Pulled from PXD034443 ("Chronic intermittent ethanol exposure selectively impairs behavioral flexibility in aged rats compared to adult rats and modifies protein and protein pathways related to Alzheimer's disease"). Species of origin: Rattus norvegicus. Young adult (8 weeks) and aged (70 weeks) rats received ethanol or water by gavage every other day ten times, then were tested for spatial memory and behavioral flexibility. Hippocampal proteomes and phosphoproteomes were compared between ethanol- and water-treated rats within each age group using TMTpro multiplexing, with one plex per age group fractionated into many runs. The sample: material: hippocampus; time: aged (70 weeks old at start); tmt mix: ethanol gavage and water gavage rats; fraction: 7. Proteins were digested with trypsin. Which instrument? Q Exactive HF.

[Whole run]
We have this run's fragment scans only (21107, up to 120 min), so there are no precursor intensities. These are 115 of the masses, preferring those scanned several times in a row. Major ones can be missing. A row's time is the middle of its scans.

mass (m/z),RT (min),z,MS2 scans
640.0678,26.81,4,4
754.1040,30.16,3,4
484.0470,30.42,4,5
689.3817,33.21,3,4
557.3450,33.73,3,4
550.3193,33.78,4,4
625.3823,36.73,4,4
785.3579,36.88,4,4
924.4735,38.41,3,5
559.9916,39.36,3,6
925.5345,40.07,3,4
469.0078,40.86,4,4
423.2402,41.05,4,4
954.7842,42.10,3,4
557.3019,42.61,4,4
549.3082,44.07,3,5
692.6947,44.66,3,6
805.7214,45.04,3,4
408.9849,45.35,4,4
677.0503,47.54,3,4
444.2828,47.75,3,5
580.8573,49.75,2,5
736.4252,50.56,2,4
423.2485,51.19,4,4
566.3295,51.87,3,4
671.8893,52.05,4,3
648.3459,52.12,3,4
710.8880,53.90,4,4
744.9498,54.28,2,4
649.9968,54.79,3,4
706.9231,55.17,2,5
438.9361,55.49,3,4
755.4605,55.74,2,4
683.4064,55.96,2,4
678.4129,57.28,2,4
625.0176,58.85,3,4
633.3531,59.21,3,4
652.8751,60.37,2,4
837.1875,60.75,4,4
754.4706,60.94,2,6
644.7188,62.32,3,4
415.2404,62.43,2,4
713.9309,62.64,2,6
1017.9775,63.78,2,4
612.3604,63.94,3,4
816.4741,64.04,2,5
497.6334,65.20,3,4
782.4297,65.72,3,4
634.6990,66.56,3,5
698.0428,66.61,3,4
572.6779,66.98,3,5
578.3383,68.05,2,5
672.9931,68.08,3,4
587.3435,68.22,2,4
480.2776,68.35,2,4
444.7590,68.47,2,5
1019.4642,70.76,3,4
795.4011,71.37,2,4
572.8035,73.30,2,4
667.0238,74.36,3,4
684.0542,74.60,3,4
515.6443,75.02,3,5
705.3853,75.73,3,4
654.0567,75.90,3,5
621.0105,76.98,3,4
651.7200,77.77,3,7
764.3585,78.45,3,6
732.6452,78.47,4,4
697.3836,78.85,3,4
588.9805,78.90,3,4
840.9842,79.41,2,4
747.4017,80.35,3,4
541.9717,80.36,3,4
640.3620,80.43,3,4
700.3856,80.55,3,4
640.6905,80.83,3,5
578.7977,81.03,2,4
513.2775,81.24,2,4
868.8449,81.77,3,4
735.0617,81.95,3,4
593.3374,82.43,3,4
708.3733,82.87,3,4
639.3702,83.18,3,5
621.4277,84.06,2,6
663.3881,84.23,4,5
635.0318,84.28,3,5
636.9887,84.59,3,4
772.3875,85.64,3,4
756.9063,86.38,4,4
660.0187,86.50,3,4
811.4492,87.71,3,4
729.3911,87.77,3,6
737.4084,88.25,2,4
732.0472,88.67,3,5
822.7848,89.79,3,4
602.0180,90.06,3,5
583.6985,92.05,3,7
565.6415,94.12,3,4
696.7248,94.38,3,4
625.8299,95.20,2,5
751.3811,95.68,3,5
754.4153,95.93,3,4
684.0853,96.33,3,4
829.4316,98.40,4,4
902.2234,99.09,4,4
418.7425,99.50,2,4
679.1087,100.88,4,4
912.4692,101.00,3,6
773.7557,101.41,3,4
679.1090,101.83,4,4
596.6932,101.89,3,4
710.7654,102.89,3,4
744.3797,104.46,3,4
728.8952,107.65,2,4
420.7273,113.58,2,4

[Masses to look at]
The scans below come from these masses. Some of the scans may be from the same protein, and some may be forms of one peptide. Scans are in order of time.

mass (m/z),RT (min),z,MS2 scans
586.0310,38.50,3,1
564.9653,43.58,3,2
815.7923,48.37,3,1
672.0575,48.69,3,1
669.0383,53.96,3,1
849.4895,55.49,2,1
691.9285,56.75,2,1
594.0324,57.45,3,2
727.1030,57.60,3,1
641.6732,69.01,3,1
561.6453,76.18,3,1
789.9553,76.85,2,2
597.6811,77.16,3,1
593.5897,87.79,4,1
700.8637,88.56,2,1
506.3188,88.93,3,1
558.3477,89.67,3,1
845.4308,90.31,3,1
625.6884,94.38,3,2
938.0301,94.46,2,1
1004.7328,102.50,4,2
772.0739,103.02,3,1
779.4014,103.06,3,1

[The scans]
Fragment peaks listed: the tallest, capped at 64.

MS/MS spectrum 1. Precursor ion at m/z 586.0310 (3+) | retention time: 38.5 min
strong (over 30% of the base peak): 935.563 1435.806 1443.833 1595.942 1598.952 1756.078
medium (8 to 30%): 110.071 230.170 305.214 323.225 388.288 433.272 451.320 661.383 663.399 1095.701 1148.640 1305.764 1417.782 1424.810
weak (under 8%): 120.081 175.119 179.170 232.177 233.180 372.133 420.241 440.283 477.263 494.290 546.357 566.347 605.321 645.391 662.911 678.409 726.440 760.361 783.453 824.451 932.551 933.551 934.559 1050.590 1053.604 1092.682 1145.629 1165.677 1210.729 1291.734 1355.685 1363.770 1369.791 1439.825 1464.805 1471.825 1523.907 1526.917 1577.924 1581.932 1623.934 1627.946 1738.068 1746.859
Explained peaks:
- intact tag, 305.214
- b1+, 433.272
- y1+, 451.320
- b2+, 546.357
- y2+, 566.347
- y3-H2O+, 645.391
- b3+, 661.383
- y3+, 663.399
- y4+, 1095.701
- y5+, 1210.729
- b6+, 1305.764
- parent+, 1756.078
Likeliest peptide: [+304.2071]-QLDK[+304.2071]PDK[+304.2071]
Confidence: 99%

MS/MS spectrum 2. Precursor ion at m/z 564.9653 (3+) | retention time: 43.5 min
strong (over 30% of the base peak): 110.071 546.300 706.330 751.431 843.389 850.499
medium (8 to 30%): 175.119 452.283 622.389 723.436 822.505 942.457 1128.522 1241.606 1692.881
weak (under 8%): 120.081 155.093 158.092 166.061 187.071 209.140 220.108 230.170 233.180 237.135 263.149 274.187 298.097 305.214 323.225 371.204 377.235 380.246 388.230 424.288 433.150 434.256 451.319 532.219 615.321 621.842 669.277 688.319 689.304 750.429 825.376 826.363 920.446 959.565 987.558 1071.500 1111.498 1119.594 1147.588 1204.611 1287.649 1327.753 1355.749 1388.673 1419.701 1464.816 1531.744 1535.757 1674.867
Explained peaks:
- H immonium, 110.071
- F immonium, 120.081
- y1-NH3+, 158.092
- y1+, 175.119
- int(GE), 187.071
- int(VH-CO), 209.140
- int(VH), 237.135
- y2+, 274.187
- int(HC[+57.0215]), 298.097
- intact tag, 305.214
- y3-NH3+, 371.204
- y3+, 388.230
- a1+, 424.288
- int(C[+57.0215]GTN), 433.150
- b1+, 452.283
- y5+, 546.300
- b3+, 622.389
- y6-H2O+, 688.319
- y6-NH3+, 689.304
- y6+, 706.330
- a4+, 723.436
- b4+, 751.431
- a5+, 822.505
- y7-H2O+, 825.376
- y7-NH3+, 826.363
- y7+, 843.389
- b5+, 850.499
- y8+, 942.457
- a6+, 959.565
- b6+, 987.558
- y9+, 1071.500
- y10-NH3+, 1111.498
- a7+, 1119.594
- y10+, 1128.522
- b7+, 1147.588
- b8+, 1204.611
- y11+, 1241.606
- b9-H2O+, 1287.649
- b10+, 1419.701
- parent+, 1692.881
Likeliest peptide: [+304.2071]-FLGEVHC[+57.0215]GTNVR
Confidence: 99%

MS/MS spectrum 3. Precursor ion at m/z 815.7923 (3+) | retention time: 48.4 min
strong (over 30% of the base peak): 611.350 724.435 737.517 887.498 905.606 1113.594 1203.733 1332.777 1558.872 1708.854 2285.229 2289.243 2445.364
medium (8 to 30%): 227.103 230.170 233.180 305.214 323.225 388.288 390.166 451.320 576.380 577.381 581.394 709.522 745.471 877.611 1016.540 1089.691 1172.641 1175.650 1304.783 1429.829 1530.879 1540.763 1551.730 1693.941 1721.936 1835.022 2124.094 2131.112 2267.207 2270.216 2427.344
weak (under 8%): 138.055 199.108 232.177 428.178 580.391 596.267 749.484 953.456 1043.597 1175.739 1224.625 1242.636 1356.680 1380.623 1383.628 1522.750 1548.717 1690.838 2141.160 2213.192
Explained peaks:
- int(EP-CO), 199.108
- int(EP), 227.103
- intact tag, 305.214
- int(PEY), 390.166
- int(PSNE), 428.178
- y1+, 451.320
- int(PAPSNE), 596.267
- y2+, 611.350
- a1+, 709.522
- y3+, 724.435
- b1+, 737.517
- a3+, 877.611
- y4+, 887.498
- b3+, 905.606
- y5+, 1016.540
- b5+, 1089.691
- y6+, 1113.594
- a6+, 1175.739
- b6+, 1203.733
- y7-H2O+, 1224.625
- y7+, 1242.636
- a7+, 1304.783
- b7+, 1332.777
- y8+, 1356.680
- b8+, 1429.829
- y10-H2O+, 1522.750
- a9+, 1530.879
- y10+, 1540.763
- b9+, 1558.872
- y12-H2O+, 1690.838
- a10+, 1693.941
- y12+, 1708.854
- b10+, 1721.936
- b11+, 1835.022
- parent+, 2445.364
Likeliest peptide: [+304.2071]-K[+304.2071]PAPSNEPEYLC[+57.0215]K[+304.2071]
Confidence: 99%

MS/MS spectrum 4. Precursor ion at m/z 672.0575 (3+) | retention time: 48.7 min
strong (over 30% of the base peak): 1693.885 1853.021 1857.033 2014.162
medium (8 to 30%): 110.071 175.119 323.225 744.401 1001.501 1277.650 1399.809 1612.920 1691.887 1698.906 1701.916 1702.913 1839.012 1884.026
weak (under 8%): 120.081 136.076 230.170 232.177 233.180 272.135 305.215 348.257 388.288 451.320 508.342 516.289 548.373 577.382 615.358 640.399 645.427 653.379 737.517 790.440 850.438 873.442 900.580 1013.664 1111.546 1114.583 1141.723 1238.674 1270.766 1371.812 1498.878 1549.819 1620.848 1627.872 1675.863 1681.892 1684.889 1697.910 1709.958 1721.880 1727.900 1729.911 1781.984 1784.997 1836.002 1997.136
Explained peaks:
- Y immonium, 136.076
- y1+, 175.119
- y2-NH3+, 272.135
- intact tag, 305.215
- y4+, 516.289
- y5+, 615.358
- b1+, 737.517
- y6+, 744.401
- y7+, 873.442
- b2+, 900.580
- y8+, 1001.501
- b3+, 1013.664
- y9+, 1114.583
- b4+, 1141.723
- b5+, 1270.766
- y10+, 1277.650
- a6+, 1371.812
- b6+, 1399.809
- b7+, 1498.878
- b8+, 1612.920
- parent+, 2014.162
Likeliest peptide: [+304.2071]-K[+304.2071]YLQEEVNINR
Confidence: 99%

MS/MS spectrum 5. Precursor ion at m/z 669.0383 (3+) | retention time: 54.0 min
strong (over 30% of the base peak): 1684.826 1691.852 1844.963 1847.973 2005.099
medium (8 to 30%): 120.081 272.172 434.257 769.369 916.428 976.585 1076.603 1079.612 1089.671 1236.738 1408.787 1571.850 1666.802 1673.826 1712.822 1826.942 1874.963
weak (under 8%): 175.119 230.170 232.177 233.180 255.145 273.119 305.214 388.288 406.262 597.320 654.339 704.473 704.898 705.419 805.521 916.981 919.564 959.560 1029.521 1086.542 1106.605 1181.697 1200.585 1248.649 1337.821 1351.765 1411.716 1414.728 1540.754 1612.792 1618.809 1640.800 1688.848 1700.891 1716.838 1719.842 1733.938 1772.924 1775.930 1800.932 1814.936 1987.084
Explained peaks:
- F immonium, 120.081
- y1+, 175.119
- y2-NH3+, 255.145
- y2+, 272.172
- int(GNT), 273.119
- intact tag, 305.214
- a1+, 406.262
- b1+, 434.257
- b2+, 597.320
- b3+, 654.339
- y3+, 704.473
- y10++, 704.898
- int(GNTK[+304.2071]), 705.419
- b4+, 769.369
- y4+, 805.521
- b5+, 916.428
- y5+, 919.564
- y6-NH3+, 959.560
- y6+, 976.585
- b6+, 1029.521
- b7+, 1086.542
- y7+, 1089.671
- b8+, 1200.585
- y8+, 1236.738
- y9+, 1351.765
- y10+, 1408.787
- y11+, 1571.850
- b10+, 1733.938
- parent+, 2005.099
Likeliest peptide: [+304.2071]-EYGDFLGNTK[+304.2071]PR
Confidence: 99%

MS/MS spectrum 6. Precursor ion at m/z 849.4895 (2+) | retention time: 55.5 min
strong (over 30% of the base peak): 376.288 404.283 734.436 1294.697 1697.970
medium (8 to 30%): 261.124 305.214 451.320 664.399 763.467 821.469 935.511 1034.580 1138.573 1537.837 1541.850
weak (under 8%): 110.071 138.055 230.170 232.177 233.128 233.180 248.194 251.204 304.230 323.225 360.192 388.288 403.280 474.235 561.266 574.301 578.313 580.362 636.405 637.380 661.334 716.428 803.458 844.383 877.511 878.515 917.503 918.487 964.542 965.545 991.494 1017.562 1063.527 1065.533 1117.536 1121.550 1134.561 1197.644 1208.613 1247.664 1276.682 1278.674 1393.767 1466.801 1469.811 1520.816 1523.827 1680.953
Explained peaks:
- int(PY-CO), 233.128
- int(PY), 261.124
- intact tag, 305.214
- int(PYV), 360.192
- a1+, 376.288
- b1+, 404.283
- y1+, 451.320
- int(PYVN), 474.235
- int(PYVNS), 561.266
- y2+, 580.362
- a3+, 636.405
- y3+, 637.380
- b3+, 664.399
- y4-H2O+, 716.428
- y4+, 734.436
- b4+, 763.467
- y5-H2O+, 803.458
- y5+, 821.469
- b5+, 877.511
- b5+ 13C, 878.515
- y6-H2O+, 917.503
- y6-NH3+, 918.487
- y6+, 935.511
- b6+, 964.542
- y7-NH3+, 1017.562
- y7+, 1034.580
- y8+, 1197.644
- b9+, 1247.664
- y9-H2O+, 1276.682
- y9+, 1294.697
- parent+, 1697.970
Likeliest peptide: [+304.2071]-VPYVNSPGEK[+304.2071]
Confidence: 99%

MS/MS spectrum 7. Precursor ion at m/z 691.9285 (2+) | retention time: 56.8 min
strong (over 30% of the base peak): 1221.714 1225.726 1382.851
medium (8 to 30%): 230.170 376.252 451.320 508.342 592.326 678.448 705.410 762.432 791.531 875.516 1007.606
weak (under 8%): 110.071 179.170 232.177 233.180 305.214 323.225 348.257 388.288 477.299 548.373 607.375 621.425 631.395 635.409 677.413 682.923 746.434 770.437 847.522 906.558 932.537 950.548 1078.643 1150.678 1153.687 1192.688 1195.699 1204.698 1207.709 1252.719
Explained peaks:
- intact tag, 305.214
- a1+, 348.257
- b1+, 376.252
- y1+, 451.320
- b2+, 477.299
- y2+, 508.342
- b3+, 592.326
- y3+, 621.425
- a4+, 677.413
- y4+, 678.448
- parent-H2O++, 682.923
- b4+, 705.410
- b5+, 762.432
- y5+, 791.531
- a6+, 847.522
- b6+, 875.516
- y6+, 906.558
- b7+, 932.537
- y7+, 1007.606
- parent+, 1382.851
Likeliest peptide: [+304.2071]-ATDLGLGK[+304.2071]
Confidence: 99%

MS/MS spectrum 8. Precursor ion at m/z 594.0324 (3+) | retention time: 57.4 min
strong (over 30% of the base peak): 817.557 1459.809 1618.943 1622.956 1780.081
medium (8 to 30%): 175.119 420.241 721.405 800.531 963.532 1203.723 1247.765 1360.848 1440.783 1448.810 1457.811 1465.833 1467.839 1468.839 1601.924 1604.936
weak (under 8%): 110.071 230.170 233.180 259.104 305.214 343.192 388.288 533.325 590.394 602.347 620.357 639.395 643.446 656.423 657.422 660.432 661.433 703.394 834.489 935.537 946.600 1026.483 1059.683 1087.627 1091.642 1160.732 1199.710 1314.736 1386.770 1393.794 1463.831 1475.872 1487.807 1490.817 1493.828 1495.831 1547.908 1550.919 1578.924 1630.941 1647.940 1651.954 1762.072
Explained peaks:
- y1+, 175.119
- intact tag, 305.214
- b1+, 420.241
- b2+, 533.325
- y2-NH3+, 590.394
- b3-H2O+, 602.347
- b3+, 620.357
- int(PLK[+304.2071]), 643.446
- b4-H2O+, 703.394
- b4+, 721.405
- y4-NH3+, 800.531
- y4+, 817.557
- b5+, 834.489
- a6+, 935.537
- y5+, 946.600
- b6+, 963.532
- y6+, 1059.683
- y7+, 1160.732
- y8+, 1247.765
- y9+, 1360.848
- parent+, 1780.081
Likeliest peptide: [+304.2071]-DISTLEPLK[+304.2071]R
Confidence: 99%

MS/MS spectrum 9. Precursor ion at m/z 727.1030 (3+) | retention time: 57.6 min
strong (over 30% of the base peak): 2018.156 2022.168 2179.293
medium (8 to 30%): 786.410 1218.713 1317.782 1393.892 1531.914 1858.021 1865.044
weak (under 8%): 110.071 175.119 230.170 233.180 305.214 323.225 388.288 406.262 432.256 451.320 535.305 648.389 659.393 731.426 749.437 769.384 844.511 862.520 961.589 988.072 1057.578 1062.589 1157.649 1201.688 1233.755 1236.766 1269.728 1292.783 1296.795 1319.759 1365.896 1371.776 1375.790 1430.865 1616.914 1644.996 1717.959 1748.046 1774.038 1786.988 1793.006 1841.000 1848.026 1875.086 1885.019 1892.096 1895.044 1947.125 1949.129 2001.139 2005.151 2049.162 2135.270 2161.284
Explained peaks:
- y1+, 175.119
- intact tag, 305.214
- b1+, 406.262
- y4+, 432.256
- b2+, 535.305
- b3+, 648.389
- y9++, 659.393
- b4-H2O+, 731.426
- b4+, 749.437
- y7-NH3+, 769.384
- y7+, 786.410
- b5-H2O+, 844.511
- b5+, 862.520
- b6+, 961.589
- y8-NH3+, 1201.688
- y8+, 1218.713
- y9+, 1317.782
- a7+, 1365.896
- b7+, 1393.892
- y10+, 1430.865
- y11+, 1531.914
- y12+, 1644.996
- b10+, 1748.046
- y13+, 1774.038
- b12-NH3+, 1875.086
- b12+, 1892.096
- parent+, 2179.293
Likeliest peptide: [+304.2071]-TEITIVK[+304.2071]PQESGLR
Confidence: 99%

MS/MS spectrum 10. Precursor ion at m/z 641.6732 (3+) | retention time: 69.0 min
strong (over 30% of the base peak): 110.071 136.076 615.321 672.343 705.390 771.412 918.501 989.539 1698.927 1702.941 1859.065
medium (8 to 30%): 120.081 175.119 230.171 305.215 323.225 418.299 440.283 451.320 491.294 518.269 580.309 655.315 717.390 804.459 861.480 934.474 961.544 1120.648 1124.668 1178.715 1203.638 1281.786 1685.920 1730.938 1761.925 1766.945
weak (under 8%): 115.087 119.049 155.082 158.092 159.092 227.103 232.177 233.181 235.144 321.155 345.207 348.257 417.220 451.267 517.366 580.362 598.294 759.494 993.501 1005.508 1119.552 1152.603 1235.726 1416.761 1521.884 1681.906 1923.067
Explained peaks:
- Y immonium, 136.076
- int(GP), 155.082
- y1-NH3+, 158.092
- W immonium, 159.092
- y1+, 175.119
- intact tag, 305.215
- y3+, 417.220
- b1+, 491.294
- y4+, 518.269
- y5-NH3+, 598.294
- y5+, 615.321
- y6-NH3+, 655.315
- y6+, 672.343
- b3+, 705.390
- y7+, 771.412
- b4+, 804.459
- b5+, 861.480
- b6+, 918.501
- y8+, 934.474
- a7+, 961.544
- b7+, 989.539
- y9+, 1005.508
- y11+, 1119.552
- b8+, 1152.603
Likeliest peptide: [+304.2071]-WVDVGGAYVGPTQNR
Confidence: 99%

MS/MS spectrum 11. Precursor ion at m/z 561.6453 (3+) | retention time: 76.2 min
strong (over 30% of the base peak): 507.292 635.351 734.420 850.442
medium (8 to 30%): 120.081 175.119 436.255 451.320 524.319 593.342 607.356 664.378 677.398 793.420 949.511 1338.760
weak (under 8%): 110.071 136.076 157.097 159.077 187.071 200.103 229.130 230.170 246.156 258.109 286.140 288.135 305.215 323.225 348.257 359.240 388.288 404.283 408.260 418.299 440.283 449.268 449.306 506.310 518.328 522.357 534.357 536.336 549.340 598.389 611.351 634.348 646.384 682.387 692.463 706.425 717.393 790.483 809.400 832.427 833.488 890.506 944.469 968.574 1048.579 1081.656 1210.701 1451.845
Explained peaks:
- F immonium, 120.081
- int(VG), 157.097
- int(AS), 159.077
- y1+, 175.119
- int(GE), 187.071
- int(AQ), 200.103
- y2-NH3+, 229.130
- y2+, 246.156
- int(GEA), 258.109
- int(VGE), 286.140
- intact tag, 305.215
- y3+, 359.240
- a1+, 408.260
- b1+, 436.255
- y4+, 506.310
- b2+, 507.292
- y5+, 593.342
- a3+, 607.356
- b3+, 635.351
- y6+, 664.378
- a4+, 706.425
- b4-NH3+, 717.393
- b4+, 734.420
- y7+, 793.420
- y8-H2O+, 832.427
- b5+, 833.488
- y8+, 850.442
- b6+, 890.506
- y9+, 949.511
- y10+, 1048.579
Likeliest peptide: [+304.2071]-MAQVVGEASFIAR
Confidence: 99%

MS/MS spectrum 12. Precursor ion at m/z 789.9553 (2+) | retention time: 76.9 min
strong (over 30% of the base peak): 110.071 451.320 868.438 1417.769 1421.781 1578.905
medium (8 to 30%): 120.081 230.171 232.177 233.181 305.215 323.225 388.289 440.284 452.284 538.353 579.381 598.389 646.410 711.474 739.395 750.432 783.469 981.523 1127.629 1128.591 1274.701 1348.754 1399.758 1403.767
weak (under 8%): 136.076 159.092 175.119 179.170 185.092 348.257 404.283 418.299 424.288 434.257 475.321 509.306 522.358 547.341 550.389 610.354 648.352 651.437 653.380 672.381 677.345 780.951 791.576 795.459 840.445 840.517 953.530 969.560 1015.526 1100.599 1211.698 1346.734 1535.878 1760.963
Explained peaks:
- F immonium, 120.081
- intact tag, 305.215
- a1+, 424.288
- y1+, 451.320
- b1+, 452.284
- b2+, 509.306
- y2+, 598.389
- b3+, 610.354
- y3+, 711.474
- b4+, 739.395
- parent-H2O++, 780.951
- a5+, 840.445
- y4+, 840.517
- b5+, 868.438
- a6+, 953.530
- y5+, 969.560
- b6+, 981.523
- a7+, 1100.599
- y7+, 1127.629
- b7+, 1128.591
- parent+, 1578.905
Likeliest peptide: [+304.2071]-FGTEELFK[+304.2071]
Confidence: 99%

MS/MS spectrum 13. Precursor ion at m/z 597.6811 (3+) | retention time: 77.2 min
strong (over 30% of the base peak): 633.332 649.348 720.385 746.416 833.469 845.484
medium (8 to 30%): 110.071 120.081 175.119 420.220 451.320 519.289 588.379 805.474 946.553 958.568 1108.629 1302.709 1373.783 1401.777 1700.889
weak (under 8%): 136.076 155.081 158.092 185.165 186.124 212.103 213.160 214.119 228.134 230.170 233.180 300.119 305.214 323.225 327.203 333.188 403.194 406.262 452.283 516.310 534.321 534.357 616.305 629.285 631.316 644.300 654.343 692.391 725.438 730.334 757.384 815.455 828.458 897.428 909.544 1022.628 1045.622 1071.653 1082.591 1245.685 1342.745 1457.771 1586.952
Explained peaks:
- y1-NH3+, 158.092
- y1+, 175.119
- int(IV-CO), 185.165
- int(NV-CO), 186.124
- int(IV), 213.160
- int(NV), 214.119
- int(LN), 228.134
- intact tag, 305.214
- int(VLN), 327.203
- y3+, 333.188
- y4-NH3+, 403.194
- b1+, 406.262
- y4+, 420.220
- b2-H2O+, 516.310
- y5+, 519.289
- b2+, 534.321
- y6-NH3+, 616.305
- y6+, 633.332
- b3+, 649.348
- a4+, 692.391
- b4+, 720.385
- y7+, 746.416
- a5+, 805.474
- b5-H2O+, 815.455
- y8-NH3+, 828.458
- b5+, 833.469
- y8+, 845.484
- b6+, 946.553
- y9+, 958.568
- b7+, 1045.622
- y10+, 1071.653
Likeliest peptide: [+304.2071]-TQDALIVLNVSGTR
Confidence: 99%

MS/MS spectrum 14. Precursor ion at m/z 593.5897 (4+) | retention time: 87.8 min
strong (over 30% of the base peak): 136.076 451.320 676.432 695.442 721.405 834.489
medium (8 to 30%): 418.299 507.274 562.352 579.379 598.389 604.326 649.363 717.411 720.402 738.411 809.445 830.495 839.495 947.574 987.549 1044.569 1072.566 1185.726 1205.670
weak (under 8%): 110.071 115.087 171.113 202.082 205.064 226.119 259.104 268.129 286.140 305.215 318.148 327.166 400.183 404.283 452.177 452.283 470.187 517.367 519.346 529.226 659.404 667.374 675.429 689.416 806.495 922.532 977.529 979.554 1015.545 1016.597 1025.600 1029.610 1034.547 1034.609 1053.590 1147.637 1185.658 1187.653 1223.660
Explained peaks:
- Y immonium, 136.076
- int(GI), 171.113
- int(SN), 202.082
- int(PQ), 226.119
- int(SNG), 259.104
- int(GID), 286.140
- intact tag, 305.215
- int(NGID), 400.183
- b1+, 418.299
- y1+, 451.320
- b2+, 519.346
- y2-NH3+, 562.352
- y2+, 579.379
- y3-NH3+, 659.404
- y3+, 676.432
- b4+, 721.405
- a5+, 806.495
- b5+, 834.489
- y4+, 839.495
- b6+, 947.574
- y15++, 977.529
- b7-H2O+, 1016.597
- b7+, 1034.609
- y6+, 1053.590
- b9-H2O+, 1187.653
- b9+, 1205.670
Likeliest peptide: [+304.2071]-ITSDLLSNGIDVYPQK[+304.2071]
Confidence: 99%

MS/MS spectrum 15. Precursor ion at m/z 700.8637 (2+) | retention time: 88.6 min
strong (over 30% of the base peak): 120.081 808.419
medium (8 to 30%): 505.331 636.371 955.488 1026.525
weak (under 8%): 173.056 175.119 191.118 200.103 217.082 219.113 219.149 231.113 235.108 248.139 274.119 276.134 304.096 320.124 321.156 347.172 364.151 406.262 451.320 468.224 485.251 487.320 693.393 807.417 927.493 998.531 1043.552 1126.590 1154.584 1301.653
Explained peaks: -
Likeliest peptide: no confident match

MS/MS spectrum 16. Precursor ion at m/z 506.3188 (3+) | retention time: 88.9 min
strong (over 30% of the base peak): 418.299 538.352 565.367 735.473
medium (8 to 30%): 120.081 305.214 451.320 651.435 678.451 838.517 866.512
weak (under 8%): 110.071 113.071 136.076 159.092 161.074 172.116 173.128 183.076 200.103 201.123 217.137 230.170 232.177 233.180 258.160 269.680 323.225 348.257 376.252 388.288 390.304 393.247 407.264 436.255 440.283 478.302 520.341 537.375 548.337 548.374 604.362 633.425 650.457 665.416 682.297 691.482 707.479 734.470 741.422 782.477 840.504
Explained peaks:
- F immonium, 120.081
- int(IS-CO), 173.128
- int(IS), 201.123
- y2++, 269.680
- intact tag, 305.214
- a1+, 390.304
- b1+, 418.299
- y1+, 451.320
- y2-H2O+, 520.341
- a2+, 537.375
- y2+, 538.352
- b2+, 565.367
- y3-H2O+, 633.425
- a3+, 650.457
- y3+, 651.435
- b3+, 678.451
- a4+, 707.479
- b4+, 735.473
- y4+, 782.477
- a5+, 838.517
- b5+, 866.512
Likeliest peptide: [+304.2071]-LFIGMISK[+304.2071]
Confidence: 99%

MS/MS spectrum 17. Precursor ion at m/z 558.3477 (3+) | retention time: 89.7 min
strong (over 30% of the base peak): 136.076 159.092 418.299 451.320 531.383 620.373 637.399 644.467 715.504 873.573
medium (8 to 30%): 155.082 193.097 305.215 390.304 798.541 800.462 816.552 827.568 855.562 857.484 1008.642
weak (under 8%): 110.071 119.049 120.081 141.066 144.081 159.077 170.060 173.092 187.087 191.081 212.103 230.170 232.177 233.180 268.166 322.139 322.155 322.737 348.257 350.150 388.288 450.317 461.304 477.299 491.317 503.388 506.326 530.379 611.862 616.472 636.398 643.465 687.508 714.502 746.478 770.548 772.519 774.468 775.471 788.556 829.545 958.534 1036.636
Explained peaks:
- Y immonium, 136.076
- int(TG-H2O), 141.066
- int(AT-H2O), 155.082
- int(TG), 159.077
- W immonium, 159.092
- int(AT), 173.092
- intact tag, 305.215
- int(TGY), 322.139
- int(YW-CO), 322.155
- int(YW), 350.150
- a1+, 390.304
- b1+, 418.299
- y1+, 451.320
- a2+, 503.388
- b2+, 531.383
- a3+, 616.472
- y2-NH3+, 620.373
- y2+, 637.399
- b3+, 644.467
- a4+, 687.508
- b4+, 715.504
- a5+, 788.556
- b5-H2O+, 798.541
- y3+, 800.462
- b5+, 816.552
- b6-H2O+, 855.562
- y4+, 857.484
- b6+, 873.573
- y5+, 958.534
- a7+, 1008.642
- b7+, 1036.636
Likeliest peptide: [+304.2071]-LLLATGYWK[+304.2071]
Confidence: 99%

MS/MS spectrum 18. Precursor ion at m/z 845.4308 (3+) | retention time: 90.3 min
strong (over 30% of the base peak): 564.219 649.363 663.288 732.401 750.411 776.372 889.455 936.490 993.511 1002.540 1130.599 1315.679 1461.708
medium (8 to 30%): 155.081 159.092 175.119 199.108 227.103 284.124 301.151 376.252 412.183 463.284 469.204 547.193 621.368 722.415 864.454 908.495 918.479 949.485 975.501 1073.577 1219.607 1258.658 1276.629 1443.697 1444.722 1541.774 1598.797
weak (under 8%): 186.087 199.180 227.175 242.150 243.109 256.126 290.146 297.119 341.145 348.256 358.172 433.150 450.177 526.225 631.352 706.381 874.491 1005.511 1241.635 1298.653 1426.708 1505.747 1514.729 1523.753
Explained peaks:
- int(GP), 155.081
- W immonium, 159.092
- y1+, 175.119
- int(GQ), 186.087
- int(PE-CO), 199.108
- int(IL-CO), 199.180
- int(PE), 227.103
- int(IL), 227.175
- int(GAI), 242.150
- int(GQG), 243.109
- int(GPE), 284.124
- y2+, 290.146
- int(GPEG), 341.145
- a1+, 348.256
- b1+, 376.252
- int(PEGQ), 412.183
- y3-NH3+, 433.150
- y3+, 450.177
- b2+, 463.284
- int(PEGQG), 469.204
- y4-NH3+, 547.193
- y4+, 564.219
- a3+, 621.368
- b3-H2O+, 631.352
- b3+, 649.363
- y5+, 663.288
- a4+, 722.415
- b4-H2O+, 732.401
- b4+, 750.411
- y6+, 776.372
- y7+, 889.455
- a5+, 908.495
- b5-H2O+, 918.479
- b5+, 936.490
- b6-H2O+, 975.501
- b6+, 993.511
- y8+, 1002.540
- y9+, 1073.577
- y10+, 1130.599
- b8+, 1219.607
- y11-NH3+, 1241.635
- y11+, 1258.658
- b9+, 1276.629
- y12-NH3+, 1298.653
- y12+, 1315.679
- y13-H2O+, 1426.708
- b11-H2O+, 1443.697
- y13+, 1444.722
- b11+, 1461.708
- b12-H2O+, 1514.729
- y14-H2O+, 1523.753
- y14+, 1541.774
- y15+, 1598.797
Likeliest peptide: [+304.2071]-ASWTWGPEGQGAILLVNC[+57.0215]DR
Confidence: 99%

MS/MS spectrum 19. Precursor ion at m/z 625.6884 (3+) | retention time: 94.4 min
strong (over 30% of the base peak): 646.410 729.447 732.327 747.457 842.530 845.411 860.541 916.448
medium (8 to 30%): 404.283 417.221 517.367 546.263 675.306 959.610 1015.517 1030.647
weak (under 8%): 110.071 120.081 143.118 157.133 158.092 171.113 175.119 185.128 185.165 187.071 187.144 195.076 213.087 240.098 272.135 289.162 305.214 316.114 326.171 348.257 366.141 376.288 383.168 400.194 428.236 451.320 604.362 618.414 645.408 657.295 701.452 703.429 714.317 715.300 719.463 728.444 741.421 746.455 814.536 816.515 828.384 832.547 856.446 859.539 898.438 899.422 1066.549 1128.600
Explained peaks:
- int(VA-CO), 143.118
- int(AL-CO), 157.133
- y1-NH3+, 158.092
- int(VA), 171.113
- y1+, 175.119
- int(AL), 185.128
- int(GE), 187.071
- y2-NH3+, 272.135
- y2+, 289.162
- intact tag, 305.214
- int(GEE), 316.114
- a1+, 376.288
- y3-NH3+, 400.194
- b1+, 404.283
- y3+, 417.221
- b2+, 517.367
- y4+, 546.263
- a3+, 618.414
- b3+, 646.410
- y5-H2O+, 657.295
- y5+, 675.306
- y6-H2O+, 714.317
- y6-NH3+, 715.300
- a4+, 719.463
- b4-H2O+, 729.447
- y6+, 732.327
- b4+, 747.457
- y7-NH3+, 828.384
- a5+, 832.547
- b5-H2O+, 842.530
- y7+, 845.411
- b5+, 860.541
- y8-H2O+, 898.438
- y8-NH3+, 899.422
- y8+, 916.448
- b6+, 959.610
- y9+, 1015.517
- b7+, 1030.647
- y10+, 1128.600
Likeliest peptide: [+304.2071]-VLETLVALGEEQNR
Confidence: 99%

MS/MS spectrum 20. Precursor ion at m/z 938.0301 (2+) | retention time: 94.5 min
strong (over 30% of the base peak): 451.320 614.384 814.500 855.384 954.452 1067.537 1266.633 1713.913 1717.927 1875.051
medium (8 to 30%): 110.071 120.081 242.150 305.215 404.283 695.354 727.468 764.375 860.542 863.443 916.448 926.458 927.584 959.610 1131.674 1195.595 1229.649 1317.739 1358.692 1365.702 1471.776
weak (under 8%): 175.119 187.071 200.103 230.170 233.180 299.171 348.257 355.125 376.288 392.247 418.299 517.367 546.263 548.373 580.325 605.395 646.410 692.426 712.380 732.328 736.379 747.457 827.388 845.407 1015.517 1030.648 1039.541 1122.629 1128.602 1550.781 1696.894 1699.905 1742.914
The same neutral mass as scan 19, in a different charge state and at about the same time. Shared peaks include that scan's b7+, y1+, y4+, y6+, y7+, y8+, y9+ and y10+.
Explained peaks:
- y1+, 175.119
- intact tag, 305.215
- a1+, 376.288
- b1+, 404.283
- b2+, 517.367
- y4+, 546.263
- b3+, 646.410
- y6+, 732.328
- b4+, 747.457
- y7+, 845.407
- b5+, 860.542
- y8+, 916.448
- b6+, 959.610
- y9+, 1015.517
- b7+, 1030.648
- y10+, 1128.602
- y11+, 1229.649
- y12+, 1358.692
- y13+, 1471.776
- parent+, 1875.051
Likeliest peptide: [+304.2071]-VLETLVALGEEQNR
Confidence: 99%
Further peaks fit a co-eluting peptide: [+304.2071]-SSTDC[+57.0215]VIQAVQGEGFLSLYK[+304.2071], 3+, precursor 937.50. Ions: y1+ 451.320, b3+ 580.325, y2+ 614.384, b4+ 695.354, y3+ 727.468, y4+ 814.500, b5+ 855.384, y5+ 927.584, b6+ 954.452, b7+ 1067.537, y7+ 1131.674, b8+ 1195.595, b9+ 1266.633, y9+ 1317.739, b10+ 1365.702, b12+ 1550.781

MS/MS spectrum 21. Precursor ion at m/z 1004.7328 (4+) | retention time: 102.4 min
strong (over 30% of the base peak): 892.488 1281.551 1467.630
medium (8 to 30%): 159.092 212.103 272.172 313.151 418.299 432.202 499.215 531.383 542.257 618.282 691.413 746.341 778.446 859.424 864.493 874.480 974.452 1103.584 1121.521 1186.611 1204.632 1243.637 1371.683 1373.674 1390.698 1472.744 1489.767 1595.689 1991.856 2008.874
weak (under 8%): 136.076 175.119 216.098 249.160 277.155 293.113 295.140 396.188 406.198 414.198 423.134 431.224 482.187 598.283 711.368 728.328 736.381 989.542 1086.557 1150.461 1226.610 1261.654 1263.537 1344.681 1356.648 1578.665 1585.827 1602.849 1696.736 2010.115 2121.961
Explained peaks:
- Y immonium, 136.076
- W immonium, 159.092
- y1+, 175.119
- int(NP), 212.103
- int(NT), 216.098
- int(LY-CO), 249.160
- y2+, 272.172
- int(LY), 277.155
- int(YE), 293.113
- int(PNT-H2O), 295.140
- int(PNT), 313.151
- int(LYE), 406.198
- int(PTNT), 414.198
- b1+, 418.299
- int(C[+57.0215]FD), 423.134
- y3+, 432.202
- int(PNTGE), 499.215
- b2+, 531.383
- int(PTNTQ), 542.257
- int(PNTGEV), 598.283
- y4+, 618.282
- b3+, 691.413
- y5+, 746.341
- b4+, 778.446
- y6+, 859.424
- a5+, 864.493
- b5-H2O+, 874.480
- b5+, 892.488
- y7+, 974.452
- b6+, 989.542
- b7-NH3+, 1086.557
- b7+, 1103.584
- y8+, 1121.521
- b8-H2O+, 1186.611
- b8+, 1204.632
- b9-H2O+, 1243.637
- b9+, 1261.654
- y9-H2O+, 1263.537
- y9+, 1281.551
- b10-NH3+, 1373.674
- b10+, 1390.698
- y10+, 1467.630
- b11-NH3+, 1472.744
- b11+, 1489.767
- y11-NH3+, 1578.665
- b12-NH3+, 1585.827
- y11+, 1595.689
- b12+, 1602.849
- y12+, 1696.736
- y15-NH3+, 1991.856
- y15+, 2008.874
- y16+, 2121.961
Likeliest peptide: [+304.2071]-ILC[+57.0215]SNPNTGEVLYELPTNTQWC[+57.0215]FDIQWC[+57.0215]PR
Confidence: 99%

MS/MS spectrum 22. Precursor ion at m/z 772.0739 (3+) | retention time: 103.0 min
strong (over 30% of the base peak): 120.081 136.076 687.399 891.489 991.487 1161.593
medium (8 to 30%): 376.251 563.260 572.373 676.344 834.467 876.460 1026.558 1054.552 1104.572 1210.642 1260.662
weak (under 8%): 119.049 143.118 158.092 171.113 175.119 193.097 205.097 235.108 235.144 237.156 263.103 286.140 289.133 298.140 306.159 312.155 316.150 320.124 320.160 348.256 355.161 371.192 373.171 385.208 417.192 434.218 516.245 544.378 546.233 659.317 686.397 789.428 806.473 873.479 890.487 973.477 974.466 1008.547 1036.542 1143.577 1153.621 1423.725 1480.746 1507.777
Explained peaks:
- F immonium, 120.081
- Y immonium, 136.076
- int(GI-CO), 143.118
- y1-NH3+, 158.092
- int(GI), 171.113
- y1+, 175.119
- int(FG), 205.097
- int(DF-CO), 235.108
- int(DF), 263.103
- int(GID), 286.140
- y2-NH3+, 289.133
- int(IDS-H2O), 298.140
- y2+, 306.159
- int(PVD), 312.155
- int(IDS), 316.150
- int(DFG), 320.124
- int(GYV), 320.160
- a1+, 348.256
- int(LEQ), 371.192
- int(GIDS), 373.171
- b1+, 376.251
- int(VGID), 385.208
- y3-NH3+, 417.192
- y3+, 434.218
- int(PVDFG), 516.245
- a3+, 544.378
- y4-NH3+, 546.233
- y4+, 563.260
- b3+, 572.373
- y5-NH3+, 659.317
- y5+, 676.344
- b4+, 687.399
- y6+, 789.428
- a5+, 806.473
- b5+, 834.467
- b6-H2O+, 873.479
- y7+, 876.460
- b6+, 891.489
- y8-H2O+, 973.477
- y8-NH3+, 974.466
- y8+, 991.487
- a7+, 1026.558
- b7-H2O+, 1036.542
- b7+, 1054.552
- y9+, 1104.572
- y10-H2O+, 1143.577
- b8+, 1153.621
- y10+, 1161.593
- b9+, 1210.642
- y11+, 1260.662
- y12+, 1423.725
- y13+, 1480.746
- b12-H2O+, 1507.777
Likeliest peptide: [+304.2071]-APVDFGYVGIDSILEQMR
Confidence: 99%

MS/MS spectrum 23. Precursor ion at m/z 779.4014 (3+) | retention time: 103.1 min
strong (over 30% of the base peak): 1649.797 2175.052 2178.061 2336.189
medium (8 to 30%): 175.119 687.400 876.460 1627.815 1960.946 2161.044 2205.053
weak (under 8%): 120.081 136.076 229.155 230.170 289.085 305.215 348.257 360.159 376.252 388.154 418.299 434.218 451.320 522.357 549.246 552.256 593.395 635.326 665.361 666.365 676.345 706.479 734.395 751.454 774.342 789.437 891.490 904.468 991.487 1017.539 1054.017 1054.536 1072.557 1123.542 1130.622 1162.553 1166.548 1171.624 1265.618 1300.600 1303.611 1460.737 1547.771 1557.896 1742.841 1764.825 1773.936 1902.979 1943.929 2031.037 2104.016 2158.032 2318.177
Against scan 22, this peptide measures about 21.98 Da heavier. Shared peaks include scan 22's b1+, b4+, b6+, y1+, y3+, y5+, y6+ and y7+.
Explained peaks:
- F immonium, 120.081
- Y immonium, 136.076
- y1+, 175.119
- intact tag, 305.215
- a1+, 348.257
- b1+, 376.252
- y3+, 434.218
- y5+, 676.345
- b4+, 687.400
- y6+, 789.437
- y7+, 876.460
- b6+, 891.490
- y10-NH3+, 1166.548
- y11-NH3+, 1265.618
- b11+, 1460.737
- b12+, 1547.771
- y14+, 1649.797
- y15+, 1764.825
- b14+, 1773.936
- b15+, 1902.979
- y17-NH3+, 1943.929
- y17+, 1960.946
- b16+, 2031.037
- parent+, 2336.189
Likeliest peptide: [+304.2071]-APVDFGYVGIDSILEQMR with a sodium ion in place of a proton (+21.982 Da) (unlocalised)
Confidence: 90%

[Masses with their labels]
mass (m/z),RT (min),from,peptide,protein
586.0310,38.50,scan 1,[+304.2071]-QLDK[+304.2071]PDK[+304.2071],Chd2
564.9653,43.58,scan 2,[+304.2071]-FLGEVHC[+57.0215]GTNVR,Padi2
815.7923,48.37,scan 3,[+304.2071]-K[+304.2071]PAPSNEPEYLC[+57.0215]K[+304.2071],Chd2
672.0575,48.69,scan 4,[+304.2071]-K[+304.2071]YLQEEVNINR,Septin9
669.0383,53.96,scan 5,[+304.2071]-EYGDFLGNTK[+304.2071]PR,Slc30a9
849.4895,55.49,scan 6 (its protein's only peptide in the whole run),[+304.2071]-VPYVNSPGEK[+304.2071],Prickle2 (rests on one peptide)
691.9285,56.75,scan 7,[+304.2071]-ATDLGLGK[+304.2071],Slc30a9
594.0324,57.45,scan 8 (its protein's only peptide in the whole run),[+304.2071]-DISTLEPLK[+304.2071]R,Anp32b (rests on one peptide)
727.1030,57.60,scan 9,[+304.2071]-TEITIVK[+304.2071]PQESGLR,Septin9
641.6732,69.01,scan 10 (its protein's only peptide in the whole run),[+304.2071]-WVDVGGAYVGPTQNR,Maoa (rests on one peptide)
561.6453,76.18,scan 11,[+304.2071]-MAQVVGEASFIAR,Heatr5b
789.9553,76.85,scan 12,[+304.2071]-FGTEELFK[+304.2071],Chd4
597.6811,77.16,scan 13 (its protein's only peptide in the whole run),[+304.2071]-TQDALIVLNVSGTR,Kcnd2 (rests on one peptide)
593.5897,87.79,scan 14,[+304.2071]-ITSDLLSNGIDVYPQK[+304.2071],Septin9
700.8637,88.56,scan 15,not assigned,-
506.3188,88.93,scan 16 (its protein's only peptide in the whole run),[+304.2071]-LFIGMISK[+304.2071],Celf1 (rests on one peptide)
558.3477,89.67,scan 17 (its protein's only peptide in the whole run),[+304.2071]-LLLATGYWK[+304.2071],Ttl (rests on one peptide)
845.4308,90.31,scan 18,[+304.2071]-ASWTWGPEGQGAILLVNC[+57.0215]DR,Padi2
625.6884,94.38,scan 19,[+304.2071]-VLETLVALGEEQNR,Heatr5b
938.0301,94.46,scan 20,[+304.2071]-VLETLVALGEEQNR,Heatr5b
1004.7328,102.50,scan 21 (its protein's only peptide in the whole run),[+304.2071]-ILC[+57.0215]SNPNTGEVLYELPTNTQWC[+57.0215]FDIQWC[+57.0215]PR,Sec31a (rests on one peptide)
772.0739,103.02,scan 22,[+304.2071]-APVDFGYVGIDSILEQMR,Septin9
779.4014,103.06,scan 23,"[+304.2071]-APVDFGYVGIDSILEQMR and a sodium ion in place of a proton (+21.982 Da), position not fixed by the fragments",Septin9

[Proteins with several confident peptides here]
- Scans 1 and 3: 2 peptides of Chromodomain helicase DNA binding protein 2 (Chd2, A0A0G2KA92). These scans cover residues 417-429 and 1498-1504 of its 1840 residues.
- Scans 2 and 18: 2 peptides of Protein-arginine deiminase type-2 (Padi2, P20717). These scans cover residues 138-157 and 641-652 of its 665 residues.
- Scans 4, 9, 14, 22 and 23: 4 peptides of Septin-9 (Septin9, Q9QZR6). These scans cover residues 133-146, 252-269, 369-379 and 441-456 of its 564 residues.
- Scans 5 and 7: 2 peptides of Proton-coupled zinc antiporter SLC30A9, mitochondrial (Slc30a9, A0A8I5ZUD8). These scans cover residues 213-224 and 479-486 of its 567 residues.
- Scans 11, 19 and 20: 2 peptides of HEAT repeat containing 5B (Heatr5b, A0ABK0LGW6). These scans cover residues 887-899 and 1965-1978 of its 2078 residues.